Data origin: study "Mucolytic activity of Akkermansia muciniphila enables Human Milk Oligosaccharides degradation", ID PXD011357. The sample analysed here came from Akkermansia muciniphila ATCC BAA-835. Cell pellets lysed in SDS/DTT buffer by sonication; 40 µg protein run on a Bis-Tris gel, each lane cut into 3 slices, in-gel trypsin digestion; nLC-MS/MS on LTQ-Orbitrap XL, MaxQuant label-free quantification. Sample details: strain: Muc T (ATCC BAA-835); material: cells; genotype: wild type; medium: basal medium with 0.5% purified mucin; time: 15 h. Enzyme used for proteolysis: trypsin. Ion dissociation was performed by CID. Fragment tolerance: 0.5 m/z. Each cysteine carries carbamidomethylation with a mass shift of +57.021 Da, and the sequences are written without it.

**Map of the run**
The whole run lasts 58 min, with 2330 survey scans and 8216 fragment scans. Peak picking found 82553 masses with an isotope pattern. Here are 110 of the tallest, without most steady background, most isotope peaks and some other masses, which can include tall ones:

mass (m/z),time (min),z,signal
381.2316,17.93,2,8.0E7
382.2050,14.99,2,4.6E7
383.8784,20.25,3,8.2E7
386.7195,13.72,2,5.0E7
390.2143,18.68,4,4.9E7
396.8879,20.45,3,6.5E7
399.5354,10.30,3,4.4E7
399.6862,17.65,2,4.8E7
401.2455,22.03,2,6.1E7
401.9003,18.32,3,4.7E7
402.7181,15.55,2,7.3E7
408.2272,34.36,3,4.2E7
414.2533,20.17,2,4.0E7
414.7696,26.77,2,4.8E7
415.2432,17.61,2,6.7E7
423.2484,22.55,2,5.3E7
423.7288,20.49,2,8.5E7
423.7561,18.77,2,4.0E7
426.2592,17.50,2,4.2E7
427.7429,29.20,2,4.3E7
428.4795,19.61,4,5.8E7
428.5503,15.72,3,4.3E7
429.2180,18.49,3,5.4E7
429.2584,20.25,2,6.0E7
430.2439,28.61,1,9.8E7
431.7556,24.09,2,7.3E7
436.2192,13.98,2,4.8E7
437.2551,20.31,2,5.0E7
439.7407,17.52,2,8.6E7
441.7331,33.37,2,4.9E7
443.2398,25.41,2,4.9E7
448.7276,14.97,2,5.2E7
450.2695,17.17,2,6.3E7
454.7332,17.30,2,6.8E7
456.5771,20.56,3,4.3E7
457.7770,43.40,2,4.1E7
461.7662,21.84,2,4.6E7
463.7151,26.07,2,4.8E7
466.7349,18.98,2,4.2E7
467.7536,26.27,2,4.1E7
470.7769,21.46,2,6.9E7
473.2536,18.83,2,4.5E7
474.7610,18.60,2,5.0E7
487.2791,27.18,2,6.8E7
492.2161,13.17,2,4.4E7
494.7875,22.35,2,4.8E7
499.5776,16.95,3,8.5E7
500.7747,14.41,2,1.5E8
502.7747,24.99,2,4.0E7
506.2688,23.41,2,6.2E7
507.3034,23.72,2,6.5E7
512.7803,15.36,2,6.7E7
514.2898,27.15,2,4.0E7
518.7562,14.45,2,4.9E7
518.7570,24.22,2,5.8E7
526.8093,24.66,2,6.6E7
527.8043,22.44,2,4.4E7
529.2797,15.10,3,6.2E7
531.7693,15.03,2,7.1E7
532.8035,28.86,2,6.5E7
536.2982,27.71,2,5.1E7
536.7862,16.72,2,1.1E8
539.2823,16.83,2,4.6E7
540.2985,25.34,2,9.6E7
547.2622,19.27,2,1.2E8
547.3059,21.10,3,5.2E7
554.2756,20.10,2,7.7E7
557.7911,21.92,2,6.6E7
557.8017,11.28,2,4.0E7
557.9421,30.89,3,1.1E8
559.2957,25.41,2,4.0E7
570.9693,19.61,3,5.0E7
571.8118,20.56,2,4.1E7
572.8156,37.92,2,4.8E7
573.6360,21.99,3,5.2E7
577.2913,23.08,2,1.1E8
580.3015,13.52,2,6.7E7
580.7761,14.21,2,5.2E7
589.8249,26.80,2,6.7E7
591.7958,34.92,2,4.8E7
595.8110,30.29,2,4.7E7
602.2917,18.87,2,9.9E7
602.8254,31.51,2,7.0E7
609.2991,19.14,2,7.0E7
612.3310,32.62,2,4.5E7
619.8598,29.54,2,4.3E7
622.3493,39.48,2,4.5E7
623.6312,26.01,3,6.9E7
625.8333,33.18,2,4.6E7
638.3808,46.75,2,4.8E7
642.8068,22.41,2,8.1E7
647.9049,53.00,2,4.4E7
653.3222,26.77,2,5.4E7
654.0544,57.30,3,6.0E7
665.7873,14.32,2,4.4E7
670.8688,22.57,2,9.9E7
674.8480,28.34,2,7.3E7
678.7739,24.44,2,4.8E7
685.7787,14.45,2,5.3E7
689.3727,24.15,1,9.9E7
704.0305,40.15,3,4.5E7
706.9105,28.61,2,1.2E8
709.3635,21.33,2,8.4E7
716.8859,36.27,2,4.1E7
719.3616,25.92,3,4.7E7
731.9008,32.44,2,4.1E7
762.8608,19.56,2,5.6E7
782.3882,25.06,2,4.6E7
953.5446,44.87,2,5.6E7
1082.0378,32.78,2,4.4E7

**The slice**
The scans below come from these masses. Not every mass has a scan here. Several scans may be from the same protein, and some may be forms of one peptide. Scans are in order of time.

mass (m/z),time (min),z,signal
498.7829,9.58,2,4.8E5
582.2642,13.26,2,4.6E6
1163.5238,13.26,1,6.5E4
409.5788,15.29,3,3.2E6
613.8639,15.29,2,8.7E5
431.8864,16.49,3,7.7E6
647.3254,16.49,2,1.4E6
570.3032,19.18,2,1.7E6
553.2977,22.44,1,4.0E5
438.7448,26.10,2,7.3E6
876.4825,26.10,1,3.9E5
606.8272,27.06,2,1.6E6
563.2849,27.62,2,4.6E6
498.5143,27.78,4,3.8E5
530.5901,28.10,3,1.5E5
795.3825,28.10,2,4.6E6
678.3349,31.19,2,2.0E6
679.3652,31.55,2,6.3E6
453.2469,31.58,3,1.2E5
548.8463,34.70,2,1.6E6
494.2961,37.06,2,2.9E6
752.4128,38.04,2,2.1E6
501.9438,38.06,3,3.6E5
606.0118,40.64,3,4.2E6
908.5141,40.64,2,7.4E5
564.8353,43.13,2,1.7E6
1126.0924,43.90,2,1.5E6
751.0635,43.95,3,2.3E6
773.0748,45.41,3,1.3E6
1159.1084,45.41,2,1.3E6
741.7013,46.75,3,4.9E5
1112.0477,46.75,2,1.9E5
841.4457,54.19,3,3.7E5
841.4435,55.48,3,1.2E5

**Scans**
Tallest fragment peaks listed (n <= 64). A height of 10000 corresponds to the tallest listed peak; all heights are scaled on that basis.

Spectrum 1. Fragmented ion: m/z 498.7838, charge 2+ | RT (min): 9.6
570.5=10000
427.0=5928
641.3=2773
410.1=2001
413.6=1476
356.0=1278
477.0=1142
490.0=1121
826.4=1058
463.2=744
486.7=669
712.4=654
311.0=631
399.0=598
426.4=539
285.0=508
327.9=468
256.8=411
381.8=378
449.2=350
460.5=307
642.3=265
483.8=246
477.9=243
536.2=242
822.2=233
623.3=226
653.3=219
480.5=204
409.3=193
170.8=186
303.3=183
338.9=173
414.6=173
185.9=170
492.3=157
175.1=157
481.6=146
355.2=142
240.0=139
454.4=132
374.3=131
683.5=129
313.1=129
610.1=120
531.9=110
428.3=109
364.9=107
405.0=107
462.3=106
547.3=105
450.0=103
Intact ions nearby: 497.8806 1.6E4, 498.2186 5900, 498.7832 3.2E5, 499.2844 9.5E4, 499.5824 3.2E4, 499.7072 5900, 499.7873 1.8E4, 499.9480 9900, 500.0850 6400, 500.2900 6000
Top candidate: VANAAPVAQR
Confidence: almost certain
What each peak is:
y5 570.5
y6 641.3
y7 712.4
y8 826.4
y8^2 413.6
y9^2 449.2
b3 285.0
b4 356.0
b5 427.0
b7 623.3
b5-17 410.1
precursor-18^2 490.0
y6 M+1 642.3

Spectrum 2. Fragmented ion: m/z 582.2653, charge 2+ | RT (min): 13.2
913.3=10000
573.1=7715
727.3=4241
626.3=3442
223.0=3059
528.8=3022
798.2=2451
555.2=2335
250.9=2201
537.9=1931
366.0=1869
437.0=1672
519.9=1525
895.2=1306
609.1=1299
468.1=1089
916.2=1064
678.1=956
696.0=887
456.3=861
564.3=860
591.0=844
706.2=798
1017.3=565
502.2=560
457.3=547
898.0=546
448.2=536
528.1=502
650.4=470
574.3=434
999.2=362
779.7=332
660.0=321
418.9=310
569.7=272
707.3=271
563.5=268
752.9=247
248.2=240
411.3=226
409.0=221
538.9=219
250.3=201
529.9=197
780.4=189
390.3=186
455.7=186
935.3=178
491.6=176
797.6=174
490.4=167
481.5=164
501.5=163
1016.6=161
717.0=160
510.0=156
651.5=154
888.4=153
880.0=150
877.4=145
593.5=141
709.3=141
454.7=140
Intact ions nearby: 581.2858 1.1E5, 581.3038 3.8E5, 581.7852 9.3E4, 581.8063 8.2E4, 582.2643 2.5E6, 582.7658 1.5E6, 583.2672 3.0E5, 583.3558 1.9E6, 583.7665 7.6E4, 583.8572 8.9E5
Top candidate: SYDATASGYTK
Confidence: almost certain
What each peak is:
y2 248.2
y3 411.3
y4 468.1
y5 555.2
y6 626.3
y7 727.3
y8 798.2
y9 913.3
b2 250.9
b3 366.0
b4 437.0
b6 609.1
b9 916.2
b10 1017.3
y9-18 895.2
y9-18^2 448.2
b7-18 678.1
b10-18 999.2
a2 223.0
precursor-18^2 573.1

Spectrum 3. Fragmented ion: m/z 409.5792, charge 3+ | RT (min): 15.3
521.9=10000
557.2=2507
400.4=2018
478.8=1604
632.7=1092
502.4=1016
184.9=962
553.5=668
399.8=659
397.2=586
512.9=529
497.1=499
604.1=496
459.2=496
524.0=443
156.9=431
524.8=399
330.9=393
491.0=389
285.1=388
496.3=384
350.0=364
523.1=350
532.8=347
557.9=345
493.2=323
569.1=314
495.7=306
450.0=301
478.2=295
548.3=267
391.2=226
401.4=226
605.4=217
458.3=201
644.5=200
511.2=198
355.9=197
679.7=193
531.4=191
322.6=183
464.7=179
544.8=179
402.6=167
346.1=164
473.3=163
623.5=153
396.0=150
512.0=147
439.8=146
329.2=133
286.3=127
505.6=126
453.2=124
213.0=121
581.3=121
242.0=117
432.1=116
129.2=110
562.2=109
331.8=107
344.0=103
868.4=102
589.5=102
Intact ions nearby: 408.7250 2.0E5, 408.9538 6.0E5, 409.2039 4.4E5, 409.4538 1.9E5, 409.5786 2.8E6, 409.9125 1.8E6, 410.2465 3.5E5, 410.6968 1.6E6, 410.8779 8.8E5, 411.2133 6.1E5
Top candidate: LAGSARPQISVK
Confidence: almost certain
What each peak is:
y9^2 493.2
y10^2 521.9
b2 184.9
b8^2 391.2
a2 156.9
y11^2 or y5-17 557.2

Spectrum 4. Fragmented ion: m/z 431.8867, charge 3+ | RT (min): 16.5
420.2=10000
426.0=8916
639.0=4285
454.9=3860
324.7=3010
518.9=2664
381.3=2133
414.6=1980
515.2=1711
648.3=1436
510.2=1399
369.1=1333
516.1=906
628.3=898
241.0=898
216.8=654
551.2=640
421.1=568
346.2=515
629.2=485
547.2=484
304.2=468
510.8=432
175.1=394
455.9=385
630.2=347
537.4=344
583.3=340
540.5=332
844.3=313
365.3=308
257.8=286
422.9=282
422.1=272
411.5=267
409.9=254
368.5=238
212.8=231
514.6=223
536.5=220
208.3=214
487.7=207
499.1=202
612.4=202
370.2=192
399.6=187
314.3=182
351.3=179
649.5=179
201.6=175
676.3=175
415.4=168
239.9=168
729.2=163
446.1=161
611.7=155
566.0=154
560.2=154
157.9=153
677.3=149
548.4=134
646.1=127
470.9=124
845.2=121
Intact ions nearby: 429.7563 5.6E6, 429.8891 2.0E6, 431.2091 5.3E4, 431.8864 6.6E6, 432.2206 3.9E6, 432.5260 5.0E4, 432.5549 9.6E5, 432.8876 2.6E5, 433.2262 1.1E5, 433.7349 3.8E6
Top candidate: QEQFLTDKER
Confidence: almost certain
What each peak is:
y1 175.1
y2 304.2
y4 547.2
y5 648.3
y5^2 324.7
y6^2 381.3
y7^2 454.9
y8^2 518.9
y9^2 583.3
b2-17 241.0
b3-17 369.1
b4-18 515.2
b5-18 628.3
y8-18^2 or y8-17^2 510.2
precursor-18^3 426.0
b3-17 M+1 370.2
y4 M+1 548.4
b5-18 M+1 629.2
y5 M+1 649.5

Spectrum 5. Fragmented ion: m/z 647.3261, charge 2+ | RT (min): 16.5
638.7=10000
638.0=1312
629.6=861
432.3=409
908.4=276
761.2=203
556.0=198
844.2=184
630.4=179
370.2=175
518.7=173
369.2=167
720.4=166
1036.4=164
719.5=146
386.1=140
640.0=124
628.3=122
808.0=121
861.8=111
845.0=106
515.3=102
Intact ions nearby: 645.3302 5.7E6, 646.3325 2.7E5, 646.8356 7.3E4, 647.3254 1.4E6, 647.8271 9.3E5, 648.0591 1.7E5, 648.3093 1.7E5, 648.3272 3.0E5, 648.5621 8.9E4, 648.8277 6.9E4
Top candidate: QEQFLTDKER
Confidence: highly likely
What each peak is:
y3 432.3
y6 761.2
y7 908.4
precursor-18^2 638.7

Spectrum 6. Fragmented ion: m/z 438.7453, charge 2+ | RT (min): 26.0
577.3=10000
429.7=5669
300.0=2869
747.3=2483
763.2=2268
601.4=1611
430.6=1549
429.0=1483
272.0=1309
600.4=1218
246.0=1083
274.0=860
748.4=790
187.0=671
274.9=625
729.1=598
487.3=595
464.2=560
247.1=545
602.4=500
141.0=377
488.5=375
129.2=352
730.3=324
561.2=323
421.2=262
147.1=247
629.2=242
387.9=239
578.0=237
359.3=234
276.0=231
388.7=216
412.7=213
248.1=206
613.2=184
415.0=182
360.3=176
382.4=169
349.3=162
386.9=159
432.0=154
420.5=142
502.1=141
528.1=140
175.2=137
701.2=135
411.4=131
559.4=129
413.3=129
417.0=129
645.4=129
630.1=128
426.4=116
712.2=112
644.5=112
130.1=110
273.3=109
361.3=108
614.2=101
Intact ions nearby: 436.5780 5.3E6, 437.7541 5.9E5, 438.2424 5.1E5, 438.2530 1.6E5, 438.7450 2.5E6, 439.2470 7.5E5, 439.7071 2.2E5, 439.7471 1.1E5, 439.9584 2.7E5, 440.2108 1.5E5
Top candidate: IWLDTTK
Confidence: almost certain
What each peak is:
y1 147.1
y2 248.1
y4 464.2
y5 577.3
y6 763.2
b2 300.0
b5 629.2
b6 730.3
a2 272.0
a5 601.4
precursor-18^2 429.7
b5 M+1 630.1

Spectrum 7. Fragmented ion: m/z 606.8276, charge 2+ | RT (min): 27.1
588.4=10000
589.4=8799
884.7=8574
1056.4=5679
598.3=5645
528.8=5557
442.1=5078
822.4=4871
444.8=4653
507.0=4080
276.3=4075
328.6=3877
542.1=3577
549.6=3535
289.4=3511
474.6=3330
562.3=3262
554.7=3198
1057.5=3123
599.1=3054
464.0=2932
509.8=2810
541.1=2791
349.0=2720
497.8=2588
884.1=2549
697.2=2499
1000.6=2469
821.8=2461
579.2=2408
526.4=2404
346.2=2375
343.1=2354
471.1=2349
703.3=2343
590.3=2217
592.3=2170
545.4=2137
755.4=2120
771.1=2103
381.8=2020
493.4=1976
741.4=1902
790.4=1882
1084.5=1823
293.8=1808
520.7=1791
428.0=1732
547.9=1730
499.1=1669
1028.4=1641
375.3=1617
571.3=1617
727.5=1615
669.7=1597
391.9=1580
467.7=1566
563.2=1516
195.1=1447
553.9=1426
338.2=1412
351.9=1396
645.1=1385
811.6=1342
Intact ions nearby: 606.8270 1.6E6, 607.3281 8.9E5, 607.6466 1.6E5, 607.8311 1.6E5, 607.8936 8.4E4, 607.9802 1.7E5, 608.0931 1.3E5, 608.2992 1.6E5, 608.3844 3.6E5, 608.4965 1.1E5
Top candidate: GVGDPAILVDEK
Confidence: highly likely
What each peak is:
y2 276.3
y8 884.7
y10 1056.4
y10^2 528.8
b9 822.4
b7-18 592.3
precursor-18^2 598.3
y10 M+1 1057.5

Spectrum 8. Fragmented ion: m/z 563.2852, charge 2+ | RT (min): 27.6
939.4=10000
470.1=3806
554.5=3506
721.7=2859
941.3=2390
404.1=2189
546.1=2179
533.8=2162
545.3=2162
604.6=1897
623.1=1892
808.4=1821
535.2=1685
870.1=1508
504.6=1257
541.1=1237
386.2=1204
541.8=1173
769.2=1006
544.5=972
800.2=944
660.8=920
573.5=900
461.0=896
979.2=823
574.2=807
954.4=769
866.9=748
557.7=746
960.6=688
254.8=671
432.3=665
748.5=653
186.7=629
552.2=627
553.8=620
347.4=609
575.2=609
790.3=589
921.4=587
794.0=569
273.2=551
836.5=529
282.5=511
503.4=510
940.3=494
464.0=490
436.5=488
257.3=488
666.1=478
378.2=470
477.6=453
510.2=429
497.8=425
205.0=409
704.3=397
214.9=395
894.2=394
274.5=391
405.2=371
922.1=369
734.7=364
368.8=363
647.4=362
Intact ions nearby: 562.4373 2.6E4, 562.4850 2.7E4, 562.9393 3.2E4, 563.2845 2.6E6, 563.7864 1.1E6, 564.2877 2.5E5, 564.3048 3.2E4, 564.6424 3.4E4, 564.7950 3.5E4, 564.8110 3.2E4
Top candidate: SVMSFAVEQK
Confidence: almost certain
What each peak is:
y3 404.1
y5 574.2
y7 808.4
y8 939.4
y8^2 470.1
b5 552.2
b6 623.1
b9 979.2
y3-18 386.2
y7-18 790.3
y8-18 921.4
precursor-18^2 554.5
y8 M+1 940.3

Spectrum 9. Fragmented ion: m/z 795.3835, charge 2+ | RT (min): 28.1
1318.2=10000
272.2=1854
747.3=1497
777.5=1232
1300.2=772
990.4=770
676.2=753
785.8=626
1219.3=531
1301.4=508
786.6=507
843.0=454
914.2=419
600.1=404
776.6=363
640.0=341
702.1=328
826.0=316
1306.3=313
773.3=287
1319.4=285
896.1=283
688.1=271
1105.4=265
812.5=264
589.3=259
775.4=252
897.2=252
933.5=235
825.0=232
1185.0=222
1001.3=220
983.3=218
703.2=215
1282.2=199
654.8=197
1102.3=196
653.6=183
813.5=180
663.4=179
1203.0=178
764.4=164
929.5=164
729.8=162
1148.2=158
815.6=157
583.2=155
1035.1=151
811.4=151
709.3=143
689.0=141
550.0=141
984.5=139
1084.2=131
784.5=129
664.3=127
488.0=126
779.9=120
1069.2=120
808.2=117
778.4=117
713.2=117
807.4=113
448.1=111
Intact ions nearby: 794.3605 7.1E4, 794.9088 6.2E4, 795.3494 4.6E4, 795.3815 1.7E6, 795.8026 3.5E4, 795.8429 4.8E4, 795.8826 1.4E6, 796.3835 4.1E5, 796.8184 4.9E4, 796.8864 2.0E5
Top candidate: LGISNDGWASTTDPR
Confidence: almost certain
What each peak is:
y2 272.2
y5 589.3
y6 676.2
y7 747.3
y8 933.5
y9 990.4
y10 1105.4
y11 1219.3
y12 1306.3
b6 600.1
b9 914.2
b10 1001.3
b13 1318.2
b7-17 640.0
b10-18 983.3
b10-18 M+1 984.5

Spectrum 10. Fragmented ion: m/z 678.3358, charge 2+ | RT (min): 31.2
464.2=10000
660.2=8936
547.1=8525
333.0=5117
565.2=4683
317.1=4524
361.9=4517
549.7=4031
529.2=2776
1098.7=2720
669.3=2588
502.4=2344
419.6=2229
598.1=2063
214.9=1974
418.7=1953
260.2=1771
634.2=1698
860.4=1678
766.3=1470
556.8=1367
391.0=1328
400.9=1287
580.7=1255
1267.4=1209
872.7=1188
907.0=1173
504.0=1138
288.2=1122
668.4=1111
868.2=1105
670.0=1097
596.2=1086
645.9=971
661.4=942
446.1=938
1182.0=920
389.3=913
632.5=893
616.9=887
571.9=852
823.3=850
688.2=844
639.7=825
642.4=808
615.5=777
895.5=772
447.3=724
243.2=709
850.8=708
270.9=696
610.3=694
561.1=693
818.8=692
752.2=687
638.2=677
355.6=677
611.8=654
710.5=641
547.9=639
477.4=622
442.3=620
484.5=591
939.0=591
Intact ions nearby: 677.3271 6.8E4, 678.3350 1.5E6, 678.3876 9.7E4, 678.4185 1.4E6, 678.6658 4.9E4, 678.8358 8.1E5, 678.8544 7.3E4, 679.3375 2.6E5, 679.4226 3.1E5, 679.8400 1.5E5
Top candidate: CPPELAADLVDR
Confidence: highly likely
What each peak is:
y3 389.3
y4 502.4
y6 688.2
y8 872.7
y10 1098.7
y10^2 549.7
b6 668.4
precursor-18^2 669.3

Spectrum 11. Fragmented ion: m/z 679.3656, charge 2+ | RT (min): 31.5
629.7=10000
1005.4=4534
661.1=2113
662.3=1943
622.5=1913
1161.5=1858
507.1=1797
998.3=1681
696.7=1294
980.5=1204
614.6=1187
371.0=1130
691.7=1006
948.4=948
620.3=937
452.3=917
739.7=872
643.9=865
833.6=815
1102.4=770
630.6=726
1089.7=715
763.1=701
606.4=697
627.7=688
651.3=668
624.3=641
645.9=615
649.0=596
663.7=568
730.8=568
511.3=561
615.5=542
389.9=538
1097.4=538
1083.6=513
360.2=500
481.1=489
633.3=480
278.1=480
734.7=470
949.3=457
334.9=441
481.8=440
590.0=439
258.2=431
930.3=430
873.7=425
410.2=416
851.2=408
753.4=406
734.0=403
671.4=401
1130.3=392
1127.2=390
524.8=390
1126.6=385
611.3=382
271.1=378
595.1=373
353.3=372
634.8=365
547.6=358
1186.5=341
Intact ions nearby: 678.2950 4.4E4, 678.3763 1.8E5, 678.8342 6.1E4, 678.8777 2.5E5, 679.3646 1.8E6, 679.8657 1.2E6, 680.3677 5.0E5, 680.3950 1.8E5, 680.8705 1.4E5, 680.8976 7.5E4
Top candidate: VPGVGDVQVFGAGR
Confidence: almost certain
What each peak is:
y4 360.2
y8 833.6
y9 948.4
y10 1005.4
y12 1161.5
y13^2 629.7
b4 353.3
b5 410.2
b7 624.3
b10 998.3
b12 1126.6
y9-18 930.3
b10-18 980.5
y5 or b6-18 507.1
y9 M+1 949.3

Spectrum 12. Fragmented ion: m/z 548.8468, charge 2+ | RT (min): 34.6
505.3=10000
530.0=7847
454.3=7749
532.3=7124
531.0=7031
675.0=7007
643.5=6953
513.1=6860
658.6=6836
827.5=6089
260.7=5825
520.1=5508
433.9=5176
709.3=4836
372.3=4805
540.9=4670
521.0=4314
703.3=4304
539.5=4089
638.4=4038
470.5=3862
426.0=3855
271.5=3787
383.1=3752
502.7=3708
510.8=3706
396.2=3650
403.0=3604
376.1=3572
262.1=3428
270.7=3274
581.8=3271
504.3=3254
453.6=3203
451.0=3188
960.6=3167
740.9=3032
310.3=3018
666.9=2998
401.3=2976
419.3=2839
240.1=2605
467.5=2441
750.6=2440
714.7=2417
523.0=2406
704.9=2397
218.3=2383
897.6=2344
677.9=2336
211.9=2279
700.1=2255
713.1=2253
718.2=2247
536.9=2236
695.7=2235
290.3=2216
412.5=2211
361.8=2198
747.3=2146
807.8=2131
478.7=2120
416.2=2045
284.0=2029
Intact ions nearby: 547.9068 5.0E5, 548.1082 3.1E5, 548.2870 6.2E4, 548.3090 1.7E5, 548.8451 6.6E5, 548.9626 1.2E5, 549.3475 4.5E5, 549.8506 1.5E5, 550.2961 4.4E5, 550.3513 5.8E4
Top candidate: GIVLAGGGALLR
Confidence: highly likely
What each peak is:
y3 401.3
y7 643.5
y9 827.5
b5 454.3
precursor-18^2 539.5

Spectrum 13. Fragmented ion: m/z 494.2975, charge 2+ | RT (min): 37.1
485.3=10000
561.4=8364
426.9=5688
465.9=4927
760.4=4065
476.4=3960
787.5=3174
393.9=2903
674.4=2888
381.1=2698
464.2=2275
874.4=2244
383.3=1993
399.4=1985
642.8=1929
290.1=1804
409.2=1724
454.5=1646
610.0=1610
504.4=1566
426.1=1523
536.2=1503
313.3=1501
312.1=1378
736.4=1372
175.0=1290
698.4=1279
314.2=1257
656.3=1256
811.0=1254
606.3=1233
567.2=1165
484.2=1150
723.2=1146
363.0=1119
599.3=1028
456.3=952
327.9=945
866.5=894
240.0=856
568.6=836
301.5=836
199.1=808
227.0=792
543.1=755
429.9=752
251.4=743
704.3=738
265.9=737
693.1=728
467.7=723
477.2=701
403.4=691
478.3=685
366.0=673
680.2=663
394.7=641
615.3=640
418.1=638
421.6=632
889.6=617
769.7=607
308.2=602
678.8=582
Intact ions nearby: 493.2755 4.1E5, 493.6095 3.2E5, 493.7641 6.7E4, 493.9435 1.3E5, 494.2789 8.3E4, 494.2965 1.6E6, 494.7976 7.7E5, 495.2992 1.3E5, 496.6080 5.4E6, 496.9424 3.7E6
Top candidate: LSLLGTLDR
Confidence: almost certain
What each peak is:
y1 175.0
y2 290.1
y3 403.4
y4 504.4
y5 561.4
y6 674.4
y7 787.5
y8 874.4
b5 484.2
b7 698.4
b4-18 409.2
precursor-18^2 485.3

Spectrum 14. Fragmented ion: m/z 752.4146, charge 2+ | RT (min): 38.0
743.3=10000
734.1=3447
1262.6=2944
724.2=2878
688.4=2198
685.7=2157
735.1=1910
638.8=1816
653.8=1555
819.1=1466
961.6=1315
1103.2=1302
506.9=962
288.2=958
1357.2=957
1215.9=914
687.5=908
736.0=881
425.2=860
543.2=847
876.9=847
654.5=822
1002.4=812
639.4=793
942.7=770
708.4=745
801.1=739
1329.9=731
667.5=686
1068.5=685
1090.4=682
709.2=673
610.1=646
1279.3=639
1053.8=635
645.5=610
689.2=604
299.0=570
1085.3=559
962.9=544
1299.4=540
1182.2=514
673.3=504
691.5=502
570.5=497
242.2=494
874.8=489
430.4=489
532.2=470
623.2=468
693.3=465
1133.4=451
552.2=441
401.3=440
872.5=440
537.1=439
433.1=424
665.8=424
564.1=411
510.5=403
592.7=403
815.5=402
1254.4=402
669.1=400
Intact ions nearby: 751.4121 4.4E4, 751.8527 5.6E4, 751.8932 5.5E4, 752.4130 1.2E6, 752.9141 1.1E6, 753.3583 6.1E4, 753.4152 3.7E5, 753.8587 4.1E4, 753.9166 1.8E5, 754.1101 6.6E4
Top candidate: LQTAEEFGNIIIR
Confidence: almost certain
What each peak is:
y2 288.2
y3 401.3
y6 685.7
y8 961.6
y11 1262.6
b2 242.2
b5 543.2
y6-18 667.5
y7-17 815.5
b6-18 654.5
b10-18 1085.3
precursor-18^2 743.3

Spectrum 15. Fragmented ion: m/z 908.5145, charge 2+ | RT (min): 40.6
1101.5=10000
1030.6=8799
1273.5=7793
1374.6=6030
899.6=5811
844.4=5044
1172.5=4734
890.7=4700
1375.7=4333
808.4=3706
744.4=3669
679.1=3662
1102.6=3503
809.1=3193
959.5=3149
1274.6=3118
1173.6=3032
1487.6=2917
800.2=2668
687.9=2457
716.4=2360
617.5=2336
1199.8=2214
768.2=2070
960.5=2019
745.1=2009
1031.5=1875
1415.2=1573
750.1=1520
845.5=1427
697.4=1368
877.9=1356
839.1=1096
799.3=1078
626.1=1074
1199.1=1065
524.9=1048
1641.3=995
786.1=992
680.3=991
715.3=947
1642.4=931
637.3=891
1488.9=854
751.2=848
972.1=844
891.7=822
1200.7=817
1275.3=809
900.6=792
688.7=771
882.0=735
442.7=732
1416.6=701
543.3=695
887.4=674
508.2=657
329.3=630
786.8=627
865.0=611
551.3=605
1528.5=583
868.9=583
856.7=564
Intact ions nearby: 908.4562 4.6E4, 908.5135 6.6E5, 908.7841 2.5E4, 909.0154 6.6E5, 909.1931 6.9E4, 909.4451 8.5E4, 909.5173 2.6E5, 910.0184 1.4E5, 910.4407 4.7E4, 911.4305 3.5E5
Top candidate: SLQLTTAAADKVSELIR
Confidence: almost certain
What each peak is:
y5 617.5
y6 716.4
y7 844.4
y8 959.5
y9 1030.6
y10 1101.5
y10^2 551.3
y11 1172.5
y12 1273.5
y12^2 637.3
y13 1374.6
y13^2 687.9
y14 1487.6
y14^2 744.4
y15^2 808.4
y16^2 865.0
b5 543.3
b7 715.3
b8 786.1
b12 1199.8
b15 1528.5
y15-18^2 799.3
b6-18 626.1
b7-18 697.4
b8-18 768.2
precursor-18^2 899.6
y7 M+1 845.5
y8 M+1 960.5
y9 M+1 1031.5
y10 M+1 1102.6
y11 M+1 1173.6
b12 M+1 1200.7
y12 M+1 1274.6
y13 M+1 1375.7

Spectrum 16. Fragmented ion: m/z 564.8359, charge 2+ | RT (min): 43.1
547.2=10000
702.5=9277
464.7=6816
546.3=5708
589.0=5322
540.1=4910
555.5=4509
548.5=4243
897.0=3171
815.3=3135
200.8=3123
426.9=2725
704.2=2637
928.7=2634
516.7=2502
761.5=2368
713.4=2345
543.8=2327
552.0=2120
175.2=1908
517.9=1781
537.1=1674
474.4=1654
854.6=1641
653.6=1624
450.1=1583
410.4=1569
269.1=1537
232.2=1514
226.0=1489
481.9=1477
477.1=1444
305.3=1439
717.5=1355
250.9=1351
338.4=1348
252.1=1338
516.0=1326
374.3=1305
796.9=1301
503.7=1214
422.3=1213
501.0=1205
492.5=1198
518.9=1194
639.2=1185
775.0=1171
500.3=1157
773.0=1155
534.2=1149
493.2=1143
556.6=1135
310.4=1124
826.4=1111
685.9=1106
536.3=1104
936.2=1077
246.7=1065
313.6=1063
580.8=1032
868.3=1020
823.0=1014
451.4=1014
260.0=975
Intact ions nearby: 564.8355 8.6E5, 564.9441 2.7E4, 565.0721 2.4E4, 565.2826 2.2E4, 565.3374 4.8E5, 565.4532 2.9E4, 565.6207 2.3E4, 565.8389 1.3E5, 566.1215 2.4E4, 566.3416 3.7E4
Top candidate: SLIILDEIGR
Confidence: almost certain
What each peak is:
y2 232.2
y5 589.0
y6 702.5
y7 815.3
y8^2 464.7
b2 200.8
b4 426.9
b5 540.1
precursor-18^2 555.5

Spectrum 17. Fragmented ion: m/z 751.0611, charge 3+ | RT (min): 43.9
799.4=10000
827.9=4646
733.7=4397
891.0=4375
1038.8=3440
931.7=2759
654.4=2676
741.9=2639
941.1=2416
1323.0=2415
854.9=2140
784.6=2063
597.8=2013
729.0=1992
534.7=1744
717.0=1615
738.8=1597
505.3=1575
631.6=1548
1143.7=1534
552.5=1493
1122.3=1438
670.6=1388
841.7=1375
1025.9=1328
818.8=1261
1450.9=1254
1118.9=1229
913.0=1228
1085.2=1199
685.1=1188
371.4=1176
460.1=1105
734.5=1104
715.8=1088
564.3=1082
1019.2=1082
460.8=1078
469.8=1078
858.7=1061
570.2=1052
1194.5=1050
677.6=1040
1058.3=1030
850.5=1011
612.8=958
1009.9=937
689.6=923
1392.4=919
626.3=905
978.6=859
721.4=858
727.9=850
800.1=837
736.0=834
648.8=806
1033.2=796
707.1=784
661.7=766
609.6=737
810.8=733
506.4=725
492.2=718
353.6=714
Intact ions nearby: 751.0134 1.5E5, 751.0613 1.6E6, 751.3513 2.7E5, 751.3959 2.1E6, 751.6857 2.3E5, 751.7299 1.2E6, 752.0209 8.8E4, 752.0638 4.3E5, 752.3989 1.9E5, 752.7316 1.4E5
Top candidate: SIGNVVDPNLLAEQFGPEPVR
Confidence: almost certain
What each peak is:
y3 371.4
y6 654.4
y15^2 841.7
y16^2 891.0
b10^2 505.3
b12^2 597.8
b13 1323.0
b14 1450.9
b15^2 799.4
b16^2 827.9
b20^2 1038.8
b14-18^2 717.0

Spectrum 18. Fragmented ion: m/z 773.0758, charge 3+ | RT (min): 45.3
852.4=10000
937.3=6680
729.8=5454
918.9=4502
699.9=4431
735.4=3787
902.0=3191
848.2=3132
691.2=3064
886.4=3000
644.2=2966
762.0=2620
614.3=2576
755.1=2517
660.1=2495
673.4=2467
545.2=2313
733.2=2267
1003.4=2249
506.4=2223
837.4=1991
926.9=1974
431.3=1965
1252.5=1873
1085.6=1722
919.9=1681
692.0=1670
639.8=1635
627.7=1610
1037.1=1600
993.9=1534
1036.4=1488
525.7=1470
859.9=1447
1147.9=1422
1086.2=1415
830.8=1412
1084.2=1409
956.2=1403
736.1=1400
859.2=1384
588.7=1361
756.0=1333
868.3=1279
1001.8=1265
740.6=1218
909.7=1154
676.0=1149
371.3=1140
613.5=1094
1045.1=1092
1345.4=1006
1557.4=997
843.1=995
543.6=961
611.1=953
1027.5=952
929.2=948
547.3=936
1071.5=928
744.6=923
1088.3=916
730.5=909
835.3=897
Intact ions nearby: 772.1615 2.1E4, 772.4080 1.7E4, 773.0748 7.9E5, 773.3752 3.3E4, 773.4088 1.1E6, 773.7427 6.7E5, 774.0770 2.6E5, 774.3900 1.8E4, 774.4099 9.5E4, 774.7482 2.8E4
Top candidate: DSGAIAVYAAPGSNAINTVDALVK
Confidence: highly likely
What each peak is:
y5 545.2
y6 644.2
y8 859.2
y14^2 699.9
y15^2 735.4
y17^2 852.4
y18^2 902.0
y19^2 937.3
y20^2 993.9
b9 848.2
b15 1345.4
b15^2 673.4
b16^2 729.8
b18^2 837.4
b22^2 1036.4
b23^2 1086.2
b22-18^2 1027.5

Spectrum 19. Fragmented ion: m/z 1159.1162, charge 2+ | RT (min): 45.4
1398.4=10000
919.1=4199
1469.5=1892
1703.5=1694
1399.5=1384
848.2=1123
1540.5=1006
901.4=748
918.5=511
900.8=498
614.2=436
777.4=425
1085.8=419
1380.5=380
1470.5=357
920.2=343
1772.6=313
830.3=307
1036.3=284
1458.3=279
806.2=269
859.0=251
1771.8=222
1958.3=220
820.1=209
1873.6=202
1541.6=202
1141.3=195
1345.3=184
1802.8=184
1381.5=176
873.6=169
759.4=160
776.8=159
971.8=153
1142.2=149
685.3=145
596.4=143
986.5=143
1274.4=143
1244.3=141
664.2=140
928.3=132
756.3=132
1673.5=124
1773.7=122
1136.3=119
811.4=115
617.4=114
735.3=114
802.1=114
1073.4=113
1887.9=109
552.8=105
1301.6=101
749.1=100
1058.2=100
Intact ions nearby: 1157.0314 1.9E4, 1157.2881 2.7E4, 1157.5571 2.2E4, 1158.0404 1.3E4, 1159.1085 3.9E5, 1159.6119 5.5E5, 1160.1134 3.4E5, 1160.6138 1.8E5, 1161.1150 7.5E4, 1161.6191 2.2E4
Top candidate: DSGAIAVYAAPGSNAINTVDALVK
Confidence: highly likely
What each peak is:
y8 859.0
y14 1398.4
y15 1469.5
y16 1540.5
y17 1703.5
y19 1873.6
b7 614.2
b9 848.2
b10 919.1
b14 1274.4
b16 1458.3
b19 1772.6
y14-18 1380.5
b9-18 830.3
a9 820.1
b10 M+1 920.2
y14 M+1 1399.5
y15 M+1 1470.5
y16 M+1 1541.6
b19 M+1 1773.7

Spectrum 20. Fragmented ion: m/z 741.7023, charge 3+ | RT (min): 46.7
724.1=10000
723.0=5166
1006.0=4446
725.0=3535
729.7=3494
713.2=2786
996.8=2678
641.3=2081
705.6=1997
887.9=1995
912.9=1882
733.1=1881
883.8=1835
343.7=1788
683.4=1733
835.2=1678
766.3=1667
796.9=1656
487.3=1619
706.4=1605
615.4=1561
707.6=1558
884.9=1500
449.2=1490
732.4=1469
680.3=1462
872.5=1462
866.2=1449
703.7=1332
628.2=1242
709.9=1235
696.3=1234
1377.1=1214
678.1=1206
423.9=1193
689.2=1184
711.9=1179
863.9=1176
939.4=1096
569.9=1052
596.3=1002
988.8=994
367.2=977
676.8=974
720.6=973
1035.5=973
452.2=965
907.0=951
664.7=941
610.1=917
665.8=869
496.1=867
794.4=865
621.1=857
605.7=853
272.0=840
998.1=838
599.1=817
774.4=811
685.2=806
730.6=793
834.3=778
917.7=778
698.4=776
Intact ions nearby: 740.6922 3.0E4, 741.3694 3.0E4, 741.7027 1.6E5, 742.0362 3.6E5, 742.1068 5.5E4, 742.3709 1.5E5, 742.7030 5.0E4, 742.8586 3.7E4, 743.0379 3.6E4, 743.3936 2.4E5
Top candidate: LVMLYNTELANDLGNLCNR
Confidence: highly likely
What each peak is:
y3 449.2
y6 733.1
y6^2 367.2
y15^2 883.8
y17^2 1006.0
b7 835.2
b12^2 689.2
b14^2 774.4
b16^2 887.9
y2-17 272.0
b12-18^2 680.3

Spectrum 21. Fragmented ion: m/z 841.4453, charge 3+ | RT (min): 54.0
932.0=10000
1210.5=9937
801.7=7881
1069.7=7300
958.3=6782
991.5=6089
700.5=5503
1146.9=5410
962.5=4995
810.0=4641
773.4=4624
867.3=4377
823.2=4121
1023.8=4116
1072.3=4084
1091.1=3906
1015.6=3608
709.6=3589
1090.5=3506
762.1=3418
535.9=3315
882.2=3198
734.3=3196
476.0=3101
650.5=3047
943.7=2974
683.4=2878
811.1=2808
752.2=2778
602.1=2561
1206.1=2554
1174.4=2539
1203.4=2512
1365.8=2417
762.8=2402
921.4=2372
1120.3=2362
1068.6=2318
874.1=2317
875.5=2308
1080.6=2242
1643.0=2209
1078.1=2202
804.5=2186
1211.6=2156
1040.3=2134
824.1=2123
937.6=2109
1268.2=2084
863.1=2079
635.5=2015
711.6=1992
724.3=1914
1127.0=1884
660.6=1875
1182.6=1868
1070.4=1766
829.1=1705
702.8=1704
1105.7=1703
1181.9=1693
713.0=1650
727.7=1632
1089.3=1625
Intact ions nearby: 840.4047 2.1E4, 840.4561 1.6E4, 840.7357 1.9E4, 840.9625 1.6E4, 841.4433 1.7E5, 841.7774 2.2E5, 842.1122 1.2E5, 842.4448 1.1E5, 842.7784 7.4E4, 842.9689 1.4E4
Top candidate: LGITPQEHVNNITGQFLALWDR
Confidence: almost certain
What each peak is:
y3 476.0
y6 773.4
y9 1105.7
y11^2 660.6
y18^2 1069.7
y19^2 1120.3
b13^2 709.6
b15^2 801.7
b16^2 875.5
b17^2 932.0
b21^2 1174.4
b13-18^2 700.5

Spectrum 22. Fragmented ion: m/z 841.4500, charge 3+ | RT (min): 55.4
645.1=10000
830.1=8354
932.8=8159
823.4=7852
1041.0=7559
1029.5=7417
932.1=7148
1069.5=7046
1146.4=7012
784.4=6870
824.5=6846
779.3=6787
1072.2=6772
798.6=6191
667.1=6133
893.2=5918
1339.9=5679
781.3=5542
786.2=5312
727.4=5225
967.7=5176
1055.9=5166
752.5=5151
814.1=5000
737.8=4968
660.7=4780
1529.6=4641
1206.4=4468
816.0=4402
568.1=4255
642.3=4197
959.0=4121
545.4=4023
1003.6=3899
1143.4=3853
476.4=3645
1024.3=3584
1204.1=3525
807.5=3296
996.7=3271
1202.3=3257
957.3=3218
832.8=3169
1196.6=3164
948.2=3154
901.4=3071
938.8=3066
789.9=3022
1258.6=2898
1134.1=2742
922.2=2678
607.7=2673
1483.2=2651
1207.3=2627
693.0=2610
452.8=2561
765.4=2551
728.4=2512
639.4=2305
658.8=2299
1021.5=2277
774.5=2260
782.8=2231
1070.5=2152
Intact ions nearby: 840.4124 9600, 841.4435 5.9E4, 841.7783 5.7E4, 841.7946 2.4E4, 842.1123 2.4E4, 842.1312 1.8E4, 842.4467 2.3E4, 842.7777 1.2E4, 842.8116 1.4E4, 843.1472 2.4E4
The same precursor as scan 21. The peaks in common include that scan's b17^2, y3, y11^2 and y18^2.
Top candidate: LGITPQEHVNNITGQFLALWDR
Confidence: highly likely
What each peak is:
y3 476.4
y10 1206.4
y11^2 660.7
y13^2 774.5
y16^2 957.3
y17^2 1021.5
y18^2 1069.5
b10^2 545.4
b12^2 658.8
b14^2 737.8
b17^2 932.1
b18^2 967.7
b19^2 1024.3
y13-18^2 765.4
y10 M+1 1207.3

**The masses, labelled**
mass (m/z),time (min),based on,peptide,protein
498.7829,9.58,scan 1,VANAAPVAQR,exo-alpha-sialidase (B2UN42)
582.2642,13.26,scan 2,SYDATASGYTK,"Transporter, hydrophobe/amphiphile efflux-1 (HAE1) family (B2UP81)"
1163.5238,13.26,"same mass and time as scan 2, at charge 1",SYDATASGYTK,"Transporter, hydrophobe/amphiphile efflux-1 (HAE1) family (B2UP81)"
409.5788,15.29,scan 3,LAGSARPQISVK,exo-alpha-sialidase (B2UN42)
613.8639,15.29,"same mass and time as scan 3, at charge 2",LAGSARPQISVK,exo-alpha-sialidase (B2UN42)
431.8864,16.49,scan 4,QEQFLTDKER,Methionine--tRNA ligase (B2UPN4)
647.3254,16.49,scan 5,QEQFLTDKER,Methionine--tRNA ligase (B2UPN4)
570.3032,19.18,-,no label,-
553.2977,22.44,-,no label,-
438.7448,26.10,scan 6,IWLDTTK,"Transporter, hydrophobe/amphiphile efflux-1 (HAE1) family (B2UP81)"
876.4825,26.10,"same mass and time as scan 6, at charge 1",IWLDTTK,"Transporter, hydrophobe/amphiphile efflux-1 (HAE1) family (B2UP81)"
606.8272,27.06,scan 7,GVGDPAILVDEK,exo-alpha-sialidase (B2UN42)
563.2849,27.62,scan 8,SVMSFAVEQK,"Transporter, hydrophobe/amphiphile efflux-1 (HAE1) family (B2UP81)"
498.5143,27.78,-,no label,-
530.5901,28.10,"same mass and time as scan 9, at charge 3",LGISNDGWASTTDPR,Methionine--tRNA ligase (B2UPN4)
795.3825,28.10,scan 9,LGISNDGWASTTDPR,Methionine--tRNA ligase (B2UPN4)
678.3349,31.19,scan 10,CPPELAADLVDR,mreB
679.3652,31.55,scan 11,VPGVGDVQVFGAGR,"Transporter, hydrophobe/amphiphile efflux-1 (HAE1) family (B2UP81)"
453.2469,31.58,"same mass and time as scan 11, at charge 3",VPGVGDVQVFGAGR,"Transporter, hydrophobe/amphiphile efflux-1 (HAE1) family (B2UP81)"
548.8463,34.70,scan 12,GIVLAGGGALLR,mreB
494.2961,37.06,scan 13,LSLLGTLDR,mutS
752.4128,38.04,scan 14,LQTAEEFGNIIIR,"Transporter, hydrophobe/amphiphile efflux-1 (HAE1) family (B2UP81)"
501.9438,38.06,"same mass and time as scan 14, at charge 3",LQTAEEFGNIIIR,"Transporter, hydrophobe/amphiphile efflux-1 (HAE1) family (B2UP81)"
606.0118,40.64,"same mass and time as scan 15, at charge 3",SLQLTTAAADKVSELIR,"Transporter, hydrophobe/amphiphile efflux-1 (HAE1) family (B2UP81)"
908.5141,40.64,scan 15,SLQLTTAAADKVSELIR,"Transporter, hydrophobe/amphiphile efflux-1 (HAE1) family (B2UP81)"
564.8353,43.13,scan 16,SLIILDEIGR,mutS
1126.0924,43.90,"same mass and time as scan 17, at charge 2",SIGNVVDPNLLAEQFGPEPVR,Methionine--tRNA ligase (B2UPN4)
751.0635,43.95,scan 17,SIGNVVDPNLLAEQFGPEPVR,Methionine--tRNA ligase (B2UPN4)
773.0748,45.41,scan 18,DSGAIAVYAAPGSNAINTVDALVK,"Transporter, hydrophobe/amphiphile efflux-1 (HAE1) family (B2UP81)"
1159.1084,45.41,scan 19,DSGAIAVYAAPGSNAINTVDALVK,"Transporter, hydrophobe/amphiphile efflux-1 (HAE1) family (B2UP81)"
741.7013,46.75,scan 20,LVMLYNTELANDLGNLCNR,Methionine--tRNA ligase (B2UPN4)
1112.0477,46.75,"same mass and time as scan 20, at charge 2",LVMLYNTELANDLGNLCNR,Methionine--tRNA ligase (B2UPN4)
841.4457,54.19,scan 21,LGITPQEHVNNITGQFLALWDR,Methionine--tRNA ligase (B2UPN4)
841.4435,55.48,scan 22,LGITPQEHVNNITGQFLALWDR,Methionine--tRNA ligase (B2UPN4)

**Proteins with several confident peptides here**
- Scans 1, 3 and 7: 3 peptides of exo-alpha-sialidase (Amuc_1835, B2UN42). These scans cover residues 253-264, 308-317 and 399-410 of its 674 residues.
- Scans 2, 6, 8, 11, 14, 15, 18 and 19: 7 peptides of Transporter, hydrophobe/amphiphile efflux-1 (HAE1) family (Amuc_2042, B2UP81). These scans cover residues 169-182, 187-193, 241-253, 285-308, 517-527, 581-597 and 721-730 of its 1071 residues.
- Scans 4, 5, 9, 17, 20, 21 and 22: 5 peptides of Methionine--tRNA ligase (Amuc_2103, B2UPN4). These scans cover residues 75-111, 142-151, 320-340 and 360-378 of its 550 residues.
- Scans 10 and 12: 2 peptides of Cell shape-determining protein MreB (mreB, B2UP08). These scans cover residues 274-297 of its 343 residues.
- Scans 13 and 16: 2 peptides of DNA mismatch repair protein MutS (mutS, B2UMX9). These scans cover residues 269-277 and 675-684 of its 823 residues.